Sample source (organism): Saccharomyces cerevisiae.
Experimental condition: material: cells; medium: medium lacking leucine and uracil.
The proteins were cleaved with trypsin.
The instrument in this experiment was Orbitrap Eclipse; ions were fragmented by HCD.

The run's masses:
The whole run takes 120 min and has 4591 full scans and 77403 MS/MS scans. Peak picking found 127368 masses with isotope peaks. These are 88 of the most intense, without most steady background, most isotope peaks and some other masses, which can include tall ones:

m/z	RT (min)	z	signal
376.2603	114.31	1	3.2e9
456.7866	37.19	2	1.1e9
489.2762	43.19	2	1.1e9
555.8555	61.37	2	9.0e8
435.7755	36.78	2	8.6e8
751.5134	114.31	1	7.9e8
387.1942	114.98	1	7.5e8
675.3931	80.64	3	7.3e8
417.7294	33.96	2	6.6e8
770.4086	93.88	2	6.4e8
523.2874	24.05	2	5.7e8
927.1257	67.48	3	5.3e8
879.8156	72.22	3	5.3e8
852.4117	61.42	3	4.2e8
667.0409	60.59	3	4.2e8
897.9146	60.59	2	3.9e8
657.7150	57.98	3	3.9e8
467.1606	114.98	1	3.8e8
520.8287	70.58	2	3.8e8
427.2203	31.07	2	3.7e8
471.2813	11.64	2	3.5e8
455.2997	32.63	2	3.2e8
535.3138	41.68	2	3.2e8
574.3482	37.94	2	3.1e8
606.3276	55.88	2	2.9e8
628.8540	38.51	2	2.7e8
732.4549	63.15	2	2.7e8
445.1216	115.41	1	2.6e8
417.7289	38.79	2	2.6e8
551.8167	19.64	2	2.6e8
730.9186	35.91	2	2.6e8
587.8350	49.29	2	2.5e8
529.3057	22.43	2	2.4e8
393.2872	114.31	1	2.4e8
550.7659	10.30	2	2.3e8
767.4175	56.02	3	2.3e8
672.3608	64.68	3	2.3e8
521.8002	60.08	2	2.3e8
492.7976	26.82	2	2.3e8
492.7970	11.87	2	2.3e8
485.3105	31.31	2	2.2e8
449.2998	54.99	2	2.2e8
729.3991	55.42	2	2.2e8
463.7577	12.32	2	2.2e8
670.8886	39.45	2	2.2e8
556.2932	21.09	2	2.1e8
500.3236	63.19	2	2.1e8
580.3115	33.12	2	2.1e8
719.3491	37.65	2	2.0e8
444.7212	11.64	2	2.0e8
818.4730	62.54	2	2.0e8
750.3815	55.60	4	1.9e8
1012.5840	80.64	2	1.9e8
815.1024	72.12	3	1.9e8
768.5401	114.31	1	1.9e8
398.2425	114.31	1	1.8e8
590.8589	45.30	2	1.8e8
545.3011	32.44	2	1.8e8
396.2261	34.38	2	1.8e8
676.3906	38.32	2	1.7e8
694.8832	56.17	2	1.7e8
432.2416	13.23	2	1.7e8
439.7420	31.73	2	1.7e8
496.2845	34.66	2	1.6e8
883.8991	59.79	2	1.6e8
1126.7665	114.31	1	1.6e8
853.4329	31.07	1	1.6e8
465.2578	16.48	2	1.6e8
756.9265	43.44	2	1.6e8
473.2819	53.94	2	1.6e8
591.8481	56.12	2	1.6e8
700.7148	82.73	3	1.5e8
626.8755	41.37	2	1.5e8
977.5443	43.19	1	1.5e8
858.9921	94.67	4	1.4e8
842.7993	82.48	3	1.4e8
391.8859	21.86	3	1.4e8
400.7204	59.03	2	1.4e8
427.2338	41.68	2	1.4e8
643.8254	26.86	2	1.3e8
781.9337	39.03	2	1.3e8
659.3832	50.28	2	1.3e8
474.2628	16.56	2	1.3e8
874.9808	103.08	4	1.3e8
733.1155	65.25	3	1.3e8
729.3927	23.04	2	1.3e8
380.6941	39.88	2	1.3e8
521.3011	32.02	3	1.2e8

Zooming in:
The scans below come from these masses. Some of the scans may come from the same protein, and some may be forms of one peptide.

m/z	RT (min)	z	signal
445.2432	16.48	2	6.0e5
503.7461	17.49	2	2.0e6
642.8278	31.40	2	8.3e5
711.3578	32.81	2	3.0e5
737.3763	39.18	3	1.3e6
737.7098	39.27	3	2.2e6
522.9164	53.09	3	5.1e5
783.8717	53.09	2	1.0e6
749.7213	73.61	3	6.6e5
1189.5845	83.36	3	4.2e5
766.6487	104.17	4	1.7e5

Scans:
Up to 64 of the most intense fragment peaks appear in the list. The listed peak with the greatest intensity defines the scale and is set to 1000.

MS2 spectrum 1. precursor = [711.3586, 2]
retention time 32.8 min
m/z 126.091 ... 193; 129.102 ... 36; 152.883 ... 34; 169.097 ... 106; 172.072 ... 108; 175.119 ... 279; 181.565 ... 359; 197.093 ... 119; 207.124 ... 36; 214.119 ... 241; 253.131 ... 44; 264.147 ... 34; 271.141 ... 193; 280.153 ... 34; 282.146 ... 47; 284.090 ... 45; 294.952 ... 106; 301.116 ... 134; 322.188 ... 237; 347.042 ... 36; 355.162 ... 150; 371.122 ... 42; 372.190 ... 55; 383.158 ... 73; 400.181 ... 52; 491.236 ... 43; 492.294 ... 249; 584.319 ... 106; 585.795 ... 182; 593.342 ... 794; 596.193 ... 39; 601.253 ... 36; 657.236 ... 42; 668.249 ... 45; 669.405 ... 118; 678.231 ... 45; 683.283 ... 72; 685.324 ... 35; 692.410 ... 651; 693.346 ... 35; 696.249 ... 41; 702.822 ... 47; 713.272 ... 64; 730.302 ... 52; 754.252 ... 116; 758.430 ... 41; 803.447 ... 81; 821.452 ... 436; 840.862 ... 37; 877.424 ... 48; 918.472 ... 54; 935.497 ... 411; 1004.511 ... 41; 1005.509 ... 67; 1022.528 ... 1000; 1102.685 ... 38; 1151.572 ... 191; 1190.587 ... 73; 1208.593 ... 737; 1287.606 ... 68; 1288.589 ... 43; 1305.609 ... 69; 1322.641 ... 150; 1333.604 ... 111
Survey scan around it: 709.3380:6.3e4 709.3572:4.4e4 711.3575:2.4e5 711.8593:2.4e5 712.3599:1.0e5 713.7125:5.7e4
Assignment: VNGESNEVTK(+42.01)FR - confident
Explained peaks: [(126.09, "imm. K(ac)-NH3"), (172.07, "NG internal"), (175.12, "y1+"), (197.09, "b2-NH3+"), (214.12, "b2+"), (253.13, "b3-H2O+"), (271.14, "b3+"), (301.12, "NGE internal"), (322.19, "y2+"), (372.19, "a4+"), (383.16, "b4-NH3+"), (400.18, "b4+"), (492.29, "y3+"), (593.34, "y4+"), (601.25, "b6+"), (692.41, "y5+"), (713.27, "b7-NH3+"), (730.30, "b7+"), (803.45, "y6-H2O+"), (821.45, "y6+"), (918.47, "y7-NH3+"), (935.50, "y7+"), (1004.51, "y8-H2O+"), (1005.51, "y8-NH3+"), (1022.53, "y8+"), (1151.57, "y9+"), (1190.59, "y10-H2O+"), (1208.59, "y10+"), (1305.61, "y11-NH3+"), (1322.64, "y11+")]

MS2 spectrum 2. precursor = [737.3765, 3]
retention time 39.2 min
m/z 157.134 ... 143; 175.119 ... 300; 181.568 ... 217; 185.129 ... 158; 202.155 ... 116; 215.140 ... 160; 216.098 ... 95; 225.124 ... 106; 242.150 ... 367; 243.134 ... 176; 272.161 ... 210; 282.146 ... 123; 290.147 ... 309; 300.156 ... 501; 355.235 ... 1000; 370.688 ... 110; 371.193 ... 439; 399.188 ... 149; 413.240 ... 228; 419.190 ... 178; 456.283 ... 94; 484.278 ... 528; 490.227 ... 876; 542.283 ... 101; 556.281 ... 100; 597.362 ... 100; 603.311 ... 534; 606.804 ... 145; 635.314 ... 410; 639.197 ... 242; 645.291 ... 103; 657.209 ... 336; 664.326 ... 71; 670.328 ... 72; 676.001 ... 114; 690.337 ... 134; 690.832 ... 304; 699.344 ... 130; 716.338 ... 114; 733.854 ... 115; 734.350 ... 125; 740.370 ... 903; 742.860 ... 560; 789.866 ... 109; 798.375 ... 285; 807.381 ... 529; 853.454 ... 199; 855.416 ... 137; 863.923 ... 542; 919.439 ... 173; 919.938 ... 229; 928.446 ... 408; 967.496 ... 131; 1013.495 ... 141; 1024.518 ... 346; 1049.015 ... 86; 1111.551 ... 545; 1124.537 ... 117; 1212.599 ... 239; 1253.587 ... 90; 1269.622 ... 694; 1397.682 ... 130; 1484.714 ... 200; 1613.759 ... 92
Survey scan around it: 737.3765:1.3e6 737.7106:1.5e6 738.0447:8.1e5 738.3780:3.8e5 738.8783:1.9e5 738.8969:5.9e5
Assignment: IAK(+42.01)EIESQGTSGNIHIAEDR - confident
Explained peaks: [(157.13, "a2+"), (175.12, "y1+"), (185.13, "b2+"), (215.14, "EI-CO internal"), (216.10, "SQ internal"), (225.12, "EI-H2O internal"), (242.15, "AK(+42.01) internal"), (243.13, "EI internal"), (272.16, "K(+42.01)E-CO internal"), (282.15, "K(+42.01)E-H2O internal"), (290.15, "y2+"), (300.16, "K(+42.01)E internal"), (355.24, "b3+"), (370.69, "y6++"), (371.19, "AK(+42.01)E internal"), (413.24, "K(+42.01)EI internal"), (419.19, "y3+"), (456.28, "a4+"), (484.28, "b4+"), (490.23, "y4+"), (542.28, "K(+42.01)EIE internal"), (556.28, "y10++"), (597.36, "b5+"), (603.31, "y5+"), (606.80, "y11++"), (635.31, "y12++"), (670.33, "b13-H2O++"), (676.00, "y18+++"), (690.34, "y13-H2O++"), (690.83, "y13-NH3++"), (699.34, "y13++"), (733.85, "y14-H2O++"), (734.35, "y14-NH3++"), (740.37, "y6+"), (742.86, "y14++"), (798.38, "y15-H2O++"), (807.38, "y15++"), (853.45, "y7+"), (855.42, "y16-NH3++"), (863.92, "y16++"), (919.44, "y17-H2O++"), (919.94, "y17-NH3++"), (928.45, "y17++"), (967.50, "y8+"), (1013.50, "y18++"), (1024.52, "y9+"), (1049.02, "y19++"), (1111.55, "y10+"), (1212.60, "y11+"), (1269.62, "y12+"), (1397.68, "y13+"), (1484.71, "y14+"), (1613.76, "y15+")]

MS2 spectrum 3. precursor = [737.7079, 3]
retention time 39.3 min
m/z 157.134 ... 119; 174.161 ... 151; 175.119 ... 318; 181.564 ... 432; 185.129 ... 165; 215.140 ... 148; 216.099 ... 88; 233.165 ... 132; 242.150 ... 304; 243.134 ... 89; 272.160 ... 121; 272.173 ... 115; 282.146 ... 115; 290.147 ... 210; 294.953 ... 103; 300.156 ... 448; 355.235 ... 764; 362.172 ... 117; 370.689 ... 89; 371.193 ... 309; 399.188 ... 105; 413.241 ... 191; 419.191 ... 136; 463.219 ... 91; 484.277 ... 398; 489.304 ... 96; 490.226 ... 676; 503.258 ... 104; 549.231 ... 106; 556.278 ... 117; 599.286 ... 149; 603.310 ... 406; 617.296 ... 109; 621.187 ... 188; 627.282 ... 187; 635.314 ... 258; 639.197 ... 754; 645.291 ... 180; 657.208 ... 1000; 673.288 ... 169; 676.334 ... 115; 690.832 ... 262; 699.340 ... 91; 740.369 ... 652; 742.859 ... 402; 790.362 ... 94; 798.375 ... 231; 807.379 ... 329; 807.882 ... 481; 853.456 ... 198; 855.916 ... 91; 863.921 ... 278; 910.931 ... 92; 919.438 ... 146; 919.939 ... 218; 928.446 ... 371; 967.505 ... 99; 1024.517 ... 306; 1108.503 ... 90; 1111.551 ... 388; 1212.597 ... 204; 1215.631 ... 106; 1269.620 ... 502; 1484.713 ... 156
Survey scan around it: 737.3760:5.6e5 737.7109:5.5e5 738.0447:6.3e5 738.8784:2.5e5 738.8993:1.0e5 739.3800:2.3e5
Assignment: IAK(+42.01)EIESQGTSGNIHIAEDR picked at isotope +1 - confident
Explained peaks: [(157.13, "a2+"), (175.12, "y1+"), (185.13, "b2+"), (215.14, "EI-CO internal"), (216.10, "SQ internal"), (242.15, "AK(+42.01) internal"), (243.13, "EI internal"), (272.16, "K(+42.01)E-CO internal"), (282.15, "K(+42.01)E-H2O internal"), (290.15, "y2+"), (300.16, "K(+42.01)E internal"), (355.24, "b3+"), (362.17, "y6-NH3++"), (370.69, "y6++"), (371.19, "AK(+42.01)E internal"), (413.24, "K(+42.01)EI internal"), (419.19, "y3+"), (484.28, "b4+"), (490.23, "y4+"), (556.28, "y10++"), (603.31, "y5+"), (635.31, "y12++"), (690.83, "y13-NH3++"), (699.34, "y13++"), (740.37, "y6+"), (742.86, "y14++"), (798.38, "y15-H2O++"), (807.38, "y15++"), (807.88, "y15++ 13C"), (853.46, "y7+"), (863.92, "y16++"), (919.44, "y17-H2O++"), (919.94, "y17-NH3++"), (928.45, "y17++"), (967.51, "y8+"), (1024.52, "y9+"), (1111.55, "y10+"), (1212.60, "y11+"), (1269.62, "y12+"), (1484.71, "y14+")]

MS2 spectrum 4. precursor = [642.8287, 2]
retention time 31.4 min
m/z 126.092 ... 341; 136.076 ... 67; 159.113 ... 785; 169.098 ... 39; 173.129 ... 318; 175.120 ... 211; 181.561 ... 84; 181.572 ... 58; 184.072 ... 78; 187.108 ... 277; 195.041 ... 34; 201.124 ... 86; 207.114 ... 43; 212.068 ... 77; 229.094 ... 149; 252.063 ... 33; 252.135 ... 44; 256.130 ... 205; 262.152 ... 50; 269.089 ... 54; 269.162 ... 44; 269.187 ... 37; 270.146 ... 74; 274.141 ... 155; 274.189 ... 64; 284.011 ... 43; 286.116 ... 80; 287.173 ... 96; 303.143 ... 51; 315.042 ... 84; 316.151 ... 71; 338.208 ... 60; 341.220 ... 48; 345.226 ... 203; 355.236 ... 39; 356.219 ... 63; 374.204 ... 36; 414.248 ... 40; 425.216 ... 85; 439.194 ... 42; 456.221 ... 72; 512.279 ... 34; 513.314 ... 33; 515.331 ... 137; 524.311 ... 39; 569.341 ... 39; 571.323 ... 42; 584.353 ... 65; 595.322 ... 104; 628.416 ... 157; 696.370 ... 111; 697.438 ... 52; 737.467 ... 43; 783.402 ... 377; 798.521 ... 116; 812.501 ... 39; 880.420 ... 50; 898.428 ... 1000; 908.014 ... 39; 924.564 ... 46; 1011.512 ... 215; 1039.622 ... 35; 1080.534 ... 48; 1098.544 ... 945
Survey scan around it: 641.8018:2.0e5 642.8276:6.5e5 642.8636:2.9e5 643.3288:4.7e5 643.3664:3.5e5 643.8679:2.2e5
Assignment: SVSIDSTK(+42.01)YSR - confident
Explained peaks: [(126.09, "imm. K(ac)-NH3"), (136.08, "imm. Y"), (159.11, "a2+"), (169.10, "b2-H2O+"), (173.13, "SI-CO internal"), (175.12, "y1+"), (187.11, "b2+"), (201.12, "SI internal"), (256.13, "b3-H2O+"), (262.15, "y2+"), (274.14, "b3+"), (316.15, "SID internal"), (425.22, "y3+"), (595.32, "y4+"), (696.37, "y5+"), (783.40, "y6+"), (880.42, "y7-H2O+"), (898.43, "y7+"), (1011.51, "y8+"), (1080.53, "y9-H2O+"), (1098.54, "y9+")]

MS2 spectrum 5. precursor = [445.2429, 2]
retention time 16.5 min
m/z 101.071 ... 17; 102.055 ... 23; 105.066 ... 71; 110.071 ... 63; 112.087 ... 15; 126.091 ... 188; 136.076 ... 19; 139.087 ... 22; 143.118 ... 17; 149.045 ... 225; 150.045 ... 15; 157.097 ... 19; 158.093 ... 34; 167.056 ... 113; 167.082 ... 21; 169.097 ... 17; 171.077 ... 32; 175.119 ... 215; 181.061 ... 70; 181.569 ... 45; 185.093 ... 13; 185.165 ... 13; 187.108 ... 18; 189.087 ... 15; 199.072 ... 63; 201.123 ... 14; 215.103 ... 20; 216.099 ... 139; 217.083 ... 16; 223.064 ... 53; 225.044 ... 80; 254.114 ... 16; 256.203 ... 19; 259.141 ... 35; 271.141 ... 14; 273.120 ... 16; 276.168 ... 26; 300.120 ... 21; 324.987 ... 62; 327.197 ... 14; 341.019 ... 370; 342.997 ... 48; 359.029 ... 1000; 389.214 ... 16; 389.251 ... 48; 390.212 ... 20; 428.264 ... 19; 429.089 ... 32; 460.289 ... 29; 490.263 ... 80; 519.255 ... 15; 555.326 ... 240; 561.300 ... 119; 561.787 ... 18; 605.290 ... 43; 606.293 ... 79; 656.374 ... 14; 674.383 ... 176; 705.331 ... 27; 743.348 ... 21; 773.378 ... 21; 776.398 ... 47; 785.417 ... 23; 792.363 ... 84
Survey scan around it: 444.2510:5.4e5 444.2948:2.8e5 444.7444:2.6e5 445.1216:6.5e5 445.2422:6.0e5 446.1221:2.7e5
Assignment: TNIEKER - possible
Explained peaks: [(102.06, "imm. E"), (112.09, "imm. R-NH3"), (158.09, "y1-NH3+"), (175.12, "y1+"), (199.07, "b2-NH3+"), (216.10, "b2+"), (561.30, "y4+"), (656.37, "y5-H2O+"), (674.38, "y5+")]

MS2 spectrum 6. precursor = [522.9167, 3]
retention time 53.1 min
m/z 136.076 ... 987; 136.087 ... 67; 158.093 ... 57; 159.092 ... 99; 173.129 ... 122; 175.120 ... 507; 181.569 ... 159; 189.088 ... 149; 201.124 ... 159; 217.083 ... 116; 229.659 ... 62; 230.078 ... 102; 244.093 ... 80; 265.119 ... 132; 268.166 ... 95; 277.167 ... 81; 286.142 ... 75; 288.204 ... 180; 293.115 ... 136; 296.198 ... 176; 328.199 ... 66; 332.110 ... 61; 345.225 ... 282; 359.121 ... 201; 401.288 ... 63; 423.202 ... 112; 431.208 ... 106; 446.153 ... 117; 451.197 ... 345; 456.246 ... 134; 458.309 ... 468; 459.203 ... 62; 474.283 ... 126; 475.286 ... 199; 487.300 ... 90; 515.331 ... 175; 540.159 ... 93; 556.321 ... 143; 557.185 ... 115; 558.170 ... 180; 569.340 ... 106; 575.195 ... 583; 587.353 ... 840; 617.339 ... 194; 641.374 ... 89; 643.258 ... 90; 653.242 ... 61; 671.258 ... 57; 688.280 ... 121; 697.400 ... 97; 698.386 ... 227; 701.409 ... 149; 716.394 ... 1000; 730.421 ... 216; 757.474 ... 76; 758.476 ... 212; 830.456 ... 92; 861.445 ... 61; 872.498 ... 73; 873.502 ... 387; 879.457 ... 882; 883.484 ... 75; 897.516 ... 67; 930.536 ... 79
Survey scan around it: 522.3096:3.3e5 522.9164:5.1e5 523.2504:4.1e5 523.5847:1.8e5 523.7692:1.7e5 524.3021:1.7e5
Assignment: SEDNEIYEELK(+42.01)R - confident
Explained peaks: [(136.08, "imm. Y"), (158.09, "y1-NH3+"), (175.12, "y1+"), (189.09, "a2+"), (217.08, "b2+"), (229.66, "y3++"), (230.08, "DN internal"), (244.09, "NE internal"), (265.12, "YE-CO internal"), (293.12, "YE internal"), (328.20, "y2-NH3+"), (332.11, "b3+"), (345.23, "y2+"), (359.12, "EDN internal"), (446.15, "b4+"), (458.31, "y3+"), (557.19, "b5-H2O+"), (558.17, "b5-NH3+"), (569.34, "y4-H2O+"), (575.20, "b5+"), (587.35, "y4+"), (671.26, "b6-NH3+"), (688.28, "b6+"), (698.39, "y5-H2O+"), (716.39, "y5+"), (861.45, "y6-H2O+"), (879.46, "y6+")]
Likely co-fragmented peptide: ESEWNILR [z=2] - y2+ 288.20, y3+ 401.29, y4+ 515.33, y5+ 701.41, y6+ 830.46

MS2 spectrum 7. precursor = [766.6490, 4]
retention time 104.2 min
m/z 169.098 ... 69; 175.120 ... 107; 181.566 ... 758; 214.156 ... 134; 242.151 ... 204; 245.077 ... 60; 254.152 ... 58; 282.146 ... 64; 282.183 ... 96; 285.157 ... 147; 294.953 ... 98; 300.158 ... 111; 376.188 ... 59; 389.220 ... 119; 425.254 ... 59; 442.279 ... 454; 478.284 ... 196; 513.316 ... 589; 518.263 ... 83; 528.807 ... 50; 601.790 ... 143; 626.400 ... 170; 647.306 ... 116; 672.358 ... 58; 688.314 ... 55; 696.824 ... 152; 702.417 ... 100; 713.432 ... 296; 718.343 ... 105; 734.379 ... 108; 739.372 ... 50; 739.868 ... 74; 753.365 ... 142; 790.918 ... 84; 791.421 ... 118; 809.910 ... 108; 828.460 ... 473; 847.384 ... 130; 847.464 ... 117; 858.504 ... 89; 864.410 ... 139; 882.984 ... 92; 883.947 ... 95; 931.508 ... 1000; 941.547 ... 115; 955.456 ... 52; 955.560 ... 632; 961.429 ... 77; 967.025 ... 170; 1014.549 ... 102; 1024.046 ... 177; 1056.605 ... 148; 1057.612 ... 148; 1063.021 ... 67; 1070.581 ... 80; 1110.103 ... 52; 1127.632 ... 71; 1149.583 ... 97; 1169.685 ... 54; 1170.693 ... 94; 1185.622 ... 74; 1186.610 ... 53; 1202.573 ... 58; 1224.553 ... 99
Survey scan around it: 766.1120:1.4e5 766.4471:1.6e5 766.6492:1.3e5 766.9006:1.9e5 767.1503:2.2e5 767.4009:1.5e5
Assignment: no peptide assigned

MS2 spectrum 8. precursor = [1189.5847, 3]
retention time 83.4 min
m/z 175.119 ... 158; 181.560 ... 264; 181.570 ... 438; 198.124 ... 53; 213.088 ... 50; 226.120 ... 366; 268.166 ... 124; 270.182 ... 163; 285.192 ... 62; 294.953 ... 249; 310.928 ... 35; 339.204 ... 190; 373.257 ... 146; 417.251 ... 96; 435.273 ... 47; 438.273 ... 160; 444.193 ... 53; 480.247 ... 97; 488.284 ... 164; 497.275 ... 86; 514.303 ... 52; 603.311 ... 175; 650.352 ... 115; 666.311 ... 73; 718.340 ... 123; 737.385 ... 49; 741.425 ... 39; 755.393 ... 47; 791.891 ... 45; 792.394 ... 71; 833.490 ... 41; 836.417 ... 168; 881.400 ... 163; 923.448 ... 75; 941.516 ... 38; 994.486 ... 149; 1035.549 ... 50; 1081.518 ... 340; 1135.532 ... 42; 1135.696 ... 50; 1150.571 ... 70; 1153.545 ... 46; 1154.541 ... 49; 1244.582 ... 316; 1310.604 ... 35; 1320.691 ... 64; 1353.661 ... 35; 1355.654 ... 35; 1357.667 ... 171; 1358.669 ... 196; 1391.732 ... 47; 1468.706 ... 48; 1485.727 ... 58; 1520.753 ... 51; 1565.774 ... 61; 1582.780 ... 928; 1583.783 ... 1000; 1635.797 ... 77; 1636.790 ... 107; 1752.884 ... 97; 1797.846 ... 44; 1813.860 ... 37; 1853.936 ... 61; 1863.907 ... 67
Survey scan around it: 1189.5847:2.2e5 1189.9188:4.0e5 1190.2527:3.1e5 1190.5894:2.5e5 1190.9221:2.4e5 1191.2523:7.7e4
Assignment: GEPDPK(+42.01)K(+42.01)STESIC(+57.02)SLTK(+42.01)PQLYSLYDDDVVR - probable
Explained peaks: [(175.12, "y1+"), (198.12, "PQ-CO internal"), (213.09, "PD internal"), (226.12, "PQ internal"), (268.17, "PK(+42.01) internal"), (339.20, "PQL internal"), (373.26, "y3+"), (438.27, "PK(+42.01)K(+42.01) internal"), (480.25, "PDPK(+42.01) internal"), (488.28, "y4+"), (497.28, "TK(+42.01)PQ internal"), (603.31, "y5+"), (650.35, "PDPK(+42.01)K(+42.01) internal"), (666.31, "b6+"), (718.34, "y6+"), (737.39, "PDPK(+42.01)K(+42.01)S internal"), (755.39, "PK(+42.01)K(+42.01)STE internal"), (791.89, "y13++"), (792.39, "y13++ 13C"), (836.42, "b7+"), (881.40, "y7+"), (923.45, "b8+"), (994.49, "y8+"), (1081.52, "y9+"), (1135.53, "b10-H2O+"), (1153.55, "b10+"), (1154.54, "b10+ 13C"), (1244.58, "y10+"), (1353.66, "b12+"), (1357.67, "y11+"), (1358.67, "y11+ 13C"), (1468.71, "y12-NH3+"), (1485.73, "y12+"), (1582.78, "y13+"), (1583.78, "y13+ 13C"), (1752.88, "y14+"), (1853.94, "y15+")]

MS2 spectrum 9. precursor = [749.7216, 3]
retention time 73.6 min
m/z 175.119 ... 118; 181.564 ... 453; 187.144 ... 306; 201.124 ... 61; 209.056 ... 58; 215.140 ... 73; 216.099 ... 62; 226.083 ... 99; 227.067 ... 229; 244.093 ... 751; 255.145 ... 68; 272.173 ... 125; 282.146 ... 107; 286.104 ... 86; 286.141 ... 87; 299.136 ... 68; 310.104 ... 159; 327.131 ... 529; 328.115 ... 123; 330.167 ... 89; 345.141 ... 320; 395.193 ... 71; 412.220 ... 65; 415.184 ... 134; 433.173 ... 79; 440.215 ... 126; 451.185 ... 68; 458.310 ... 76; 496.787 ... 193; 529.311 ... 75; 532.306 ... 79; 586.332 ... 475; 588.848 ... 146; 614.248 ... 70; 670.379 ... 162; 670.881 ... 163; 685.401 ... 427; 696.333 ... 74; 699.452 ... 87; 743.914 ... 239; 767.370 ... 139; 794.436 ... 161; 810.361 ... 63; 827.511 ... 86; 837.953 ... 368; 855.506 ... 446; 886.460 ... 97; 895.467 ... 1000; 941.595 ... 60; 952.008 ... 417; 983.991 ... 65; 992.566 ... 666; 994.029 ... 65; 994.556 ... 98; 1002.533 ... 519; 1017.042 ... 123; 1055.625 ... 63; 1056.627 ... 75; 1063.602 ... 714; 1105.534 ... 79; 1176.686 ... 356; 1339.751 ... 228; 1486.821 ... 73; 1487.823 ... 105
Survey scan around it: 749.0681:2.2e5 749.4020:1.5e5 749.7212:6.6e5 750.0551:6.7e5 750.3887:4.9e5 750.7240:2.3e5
Assignment: DQTIDSTFYLAHK(+42.01)VGGSLPR - confident
Explained peaks: [(175.12, "y1+"), (187.14, "TI-CO internal"), (201.12, "SL internal"), (215.14, "TI internal"), (216.10, "a2+"), (226.08, "b2-H2O+"), (227.07, "b2-NH3+"), (244.09, "b2+"), (255.15, "y2-NH3+"), (272.17, "y2+"), (327.13, "b3-H2O+"), (328.12, "b3-NH3+"), (330.17, "TID internal"), (345.14, "b3+"), (440.22, "b4-H2O+"), (451.19, "DSTF internal"), (496.79, "y9++"), (529.31, "y5+"), (532.31, "y10++"), (586.33, "y6+"), (588.85, "y11++"), (670.38, "y12++"), (670.88, "y12++ 13C"), (685.40, "y7+"), (743.91, "y13++"), (794.44, "y14++"), (837.95, "y15++"), (855.51, "y8+"), (886.46, "y16-H2O++"), (895.47, "y16++"), (952.01, "y17++"), (992.57, "y9+"), (994.03, "y18-NH3++"), (1002.53, "y18++"), (1063.60, "y10+"), (1176.69, "y11+"), (1339.75, "y12+"), (1486.82, "y13+"), (1487.82, "y13+ 13C")]

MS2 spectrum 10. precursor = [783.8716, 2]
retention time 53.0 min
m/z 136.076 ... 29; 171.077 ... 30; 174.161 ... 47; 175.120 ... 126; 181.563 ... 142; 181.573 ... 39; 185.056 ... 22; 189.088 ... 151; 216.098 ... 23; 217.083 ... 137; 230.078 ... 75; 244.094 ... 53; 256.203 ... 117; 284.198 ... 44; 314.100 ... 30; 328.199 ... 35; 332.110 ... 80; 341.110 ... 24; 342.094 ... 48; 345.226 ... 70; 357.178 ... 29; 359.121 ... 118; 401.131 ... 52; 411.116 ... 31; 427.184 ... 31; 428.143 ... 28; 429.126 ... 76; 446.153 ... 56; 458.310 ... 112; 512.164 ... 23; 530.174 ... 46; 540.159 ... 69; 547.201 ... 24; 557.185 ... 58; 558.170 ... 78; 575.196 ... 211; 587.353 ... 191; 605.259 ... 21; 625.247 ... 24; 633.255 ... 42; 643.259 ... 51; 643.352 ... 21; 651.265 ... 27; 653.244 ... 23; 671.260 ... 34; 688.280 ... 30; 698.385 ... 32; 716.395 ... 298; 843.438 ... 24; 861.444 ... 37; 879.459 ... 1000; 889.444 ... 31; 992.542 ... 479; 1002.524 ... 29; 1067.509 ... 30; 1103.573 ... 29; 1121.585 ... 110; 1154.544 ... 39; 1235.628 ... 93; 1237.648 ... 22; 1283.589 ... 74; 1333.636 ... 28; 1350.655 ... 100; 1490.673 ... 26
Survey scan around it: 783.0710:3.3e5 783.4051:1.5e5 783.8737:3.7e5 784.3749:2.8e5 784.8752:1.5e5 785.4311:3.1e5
Same neutral mass as scan 6, in a different charge state and at about the same time. Recurring here: scan 6's b5+, b6+, y1+, y2+, y3+, y4+, y5+ and y6+.
Assignment: SEDNEIYEELK(+42.01)R - confident
Explained peaks: [(136.08, "imm. Y"), (175.12, "y1+"), (189.09, "a2+"), (216.10, "NE-CO internal"), (217.08, "b2+"), (230.08, "DN internal"), (244.09, "NE internal"), (256.20, "LK(+42.01)-CO internal"), (284.20, "LK(+42.01) internal"), (314.10, "b3-H2O+"), (328.20, "y2-NH3+"), (332.11, "b3+"), (341.11, "EDN-H2O internal"), (345.23, "y2+"), (357.18, "NEI internal"), (359.12, "EDN internal"), (428.14, "b4-H2O+"), (429.13, "b4-NH3+"), (446.15, "b4+"), (458.31, "y3+"), (547.20, "a5+"), (557.19, "b5-H2O+"), (558.17, "b5-NH3+"), (575.20, "b5+"), (587.35, "y4+"), (671.26, "b6-NH3+"), (688.28, "b6+"), (698.39, "y5-H2O+"), (716.40, "y5+"), (861.44, "y6-H2O+"), (879.46, "y6+"), (992.54, "y7+"), (1103.57, "y8-H2O+"), (1121.59, "y8+"), (1235.63, "y9+"), (1333.64, "y10-NH3+"), (1350.66, "y10+")]

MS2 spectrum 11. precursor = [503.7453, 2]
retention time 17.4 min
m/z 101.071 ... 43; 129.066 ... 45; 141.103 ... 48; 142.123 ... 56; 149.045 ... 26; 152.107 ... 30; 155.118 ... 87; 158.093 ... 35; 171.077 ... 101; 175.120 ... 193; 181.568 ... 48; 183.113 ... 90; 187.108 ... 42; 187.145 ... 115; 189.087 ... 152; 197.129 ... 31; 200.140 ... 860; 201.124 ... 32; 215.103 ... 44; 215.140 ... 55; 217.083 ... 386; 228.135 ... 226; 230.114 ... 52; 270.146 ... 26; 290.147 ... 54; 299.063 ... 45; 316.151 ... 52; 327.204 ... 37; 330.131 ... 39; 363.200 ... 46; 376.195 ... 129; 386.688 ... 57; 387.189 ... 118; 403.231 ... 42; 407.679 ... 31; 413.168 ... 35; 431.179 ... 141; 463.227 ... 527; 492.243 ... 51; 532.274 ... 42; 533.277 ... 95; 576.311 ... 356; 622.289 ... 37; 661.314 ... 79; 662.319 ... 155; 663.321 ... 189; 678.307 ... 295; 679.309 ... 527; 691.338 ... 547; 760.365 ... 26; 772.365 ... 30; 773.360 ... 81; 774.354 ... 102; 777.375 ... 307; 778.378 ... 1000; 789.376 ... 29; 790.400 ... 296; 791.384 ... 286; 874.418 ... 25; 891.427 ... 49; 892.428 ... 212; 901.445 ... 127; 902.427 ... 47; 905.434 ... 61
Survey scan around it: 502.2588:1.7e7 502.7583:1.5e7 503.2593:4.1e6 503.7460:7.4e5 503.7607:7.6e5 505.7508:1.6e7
Assignment: TDVDISGSGR - confident
Explained peaks: [(158.09, "y1-NH3+"), (175.12, "y1+"), (189.09, "a2+"), (217.08, "b2+"), (316.15, "b3+"), (330.13, "DVD internal"), (376.20, "y4+"), (413.17, "b4-H2O+"), (431.18, "b4+"), (463.23, "y5+"), (576.31, "y6+"), (691.34, "y7+"), (790.40, "y8+"), (905.43, "y9+")]
Likely co-fragmented peptide: LTQEEIDR [z=2] - b2+ 215.14, y2+ 290.15, y3+ 403.23, y4+ 532.27, y5+ 661.31, y6+ 789.38

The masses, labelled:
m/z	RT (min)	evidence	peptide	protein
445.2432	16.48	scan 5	TNIEKER (only a guess)	PBP1, if the peptide is right
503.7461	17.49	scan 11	TDVDISGSGR	PBP1
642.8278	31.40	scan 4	SVSIDSTK(+42.01)YSR	NSG2
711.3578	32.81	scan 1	VNGESNEVTK(+42.01)FR	PBP1
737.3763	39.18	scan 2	IAK(+42.01)EIESQGTSGNIHIAEDR	PBP1
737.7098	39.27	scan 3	IAK(+42.01)EIESQGTSGNIHIAEDR picked at isotope +1	PBP1
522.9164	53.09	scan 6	SEDNEIYEELK(+42.01)R	NSG2
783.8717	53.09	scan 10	SEDNEIYEELK(+42.01)R	NSG2
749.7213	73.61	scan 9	DQTIDSTFYLAHK(+42.01)VGGSLPR	NSG2
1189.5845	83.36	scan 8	GEPDPK(+42.01)K(+42.01)STESIC(+57.02)SLTK(+42.01)PQLYSLYDDDVVR	NSG2
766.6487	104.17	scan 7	unknown	-

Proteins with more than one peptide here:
- Scans 1, 2, 3 and 11: 3 peptides of PAB1-binding protein 1 (PBP1, P53297). These scans cover residues 161-182 and 258-277 of its 722 residues. Scan 5 may belong here too.
- Scans 4, 6, 8, 9 and 10: 4 peptides of Protein NSG2 (NSG2, P53898). These scans cover residues 5-77 of its 299 residues.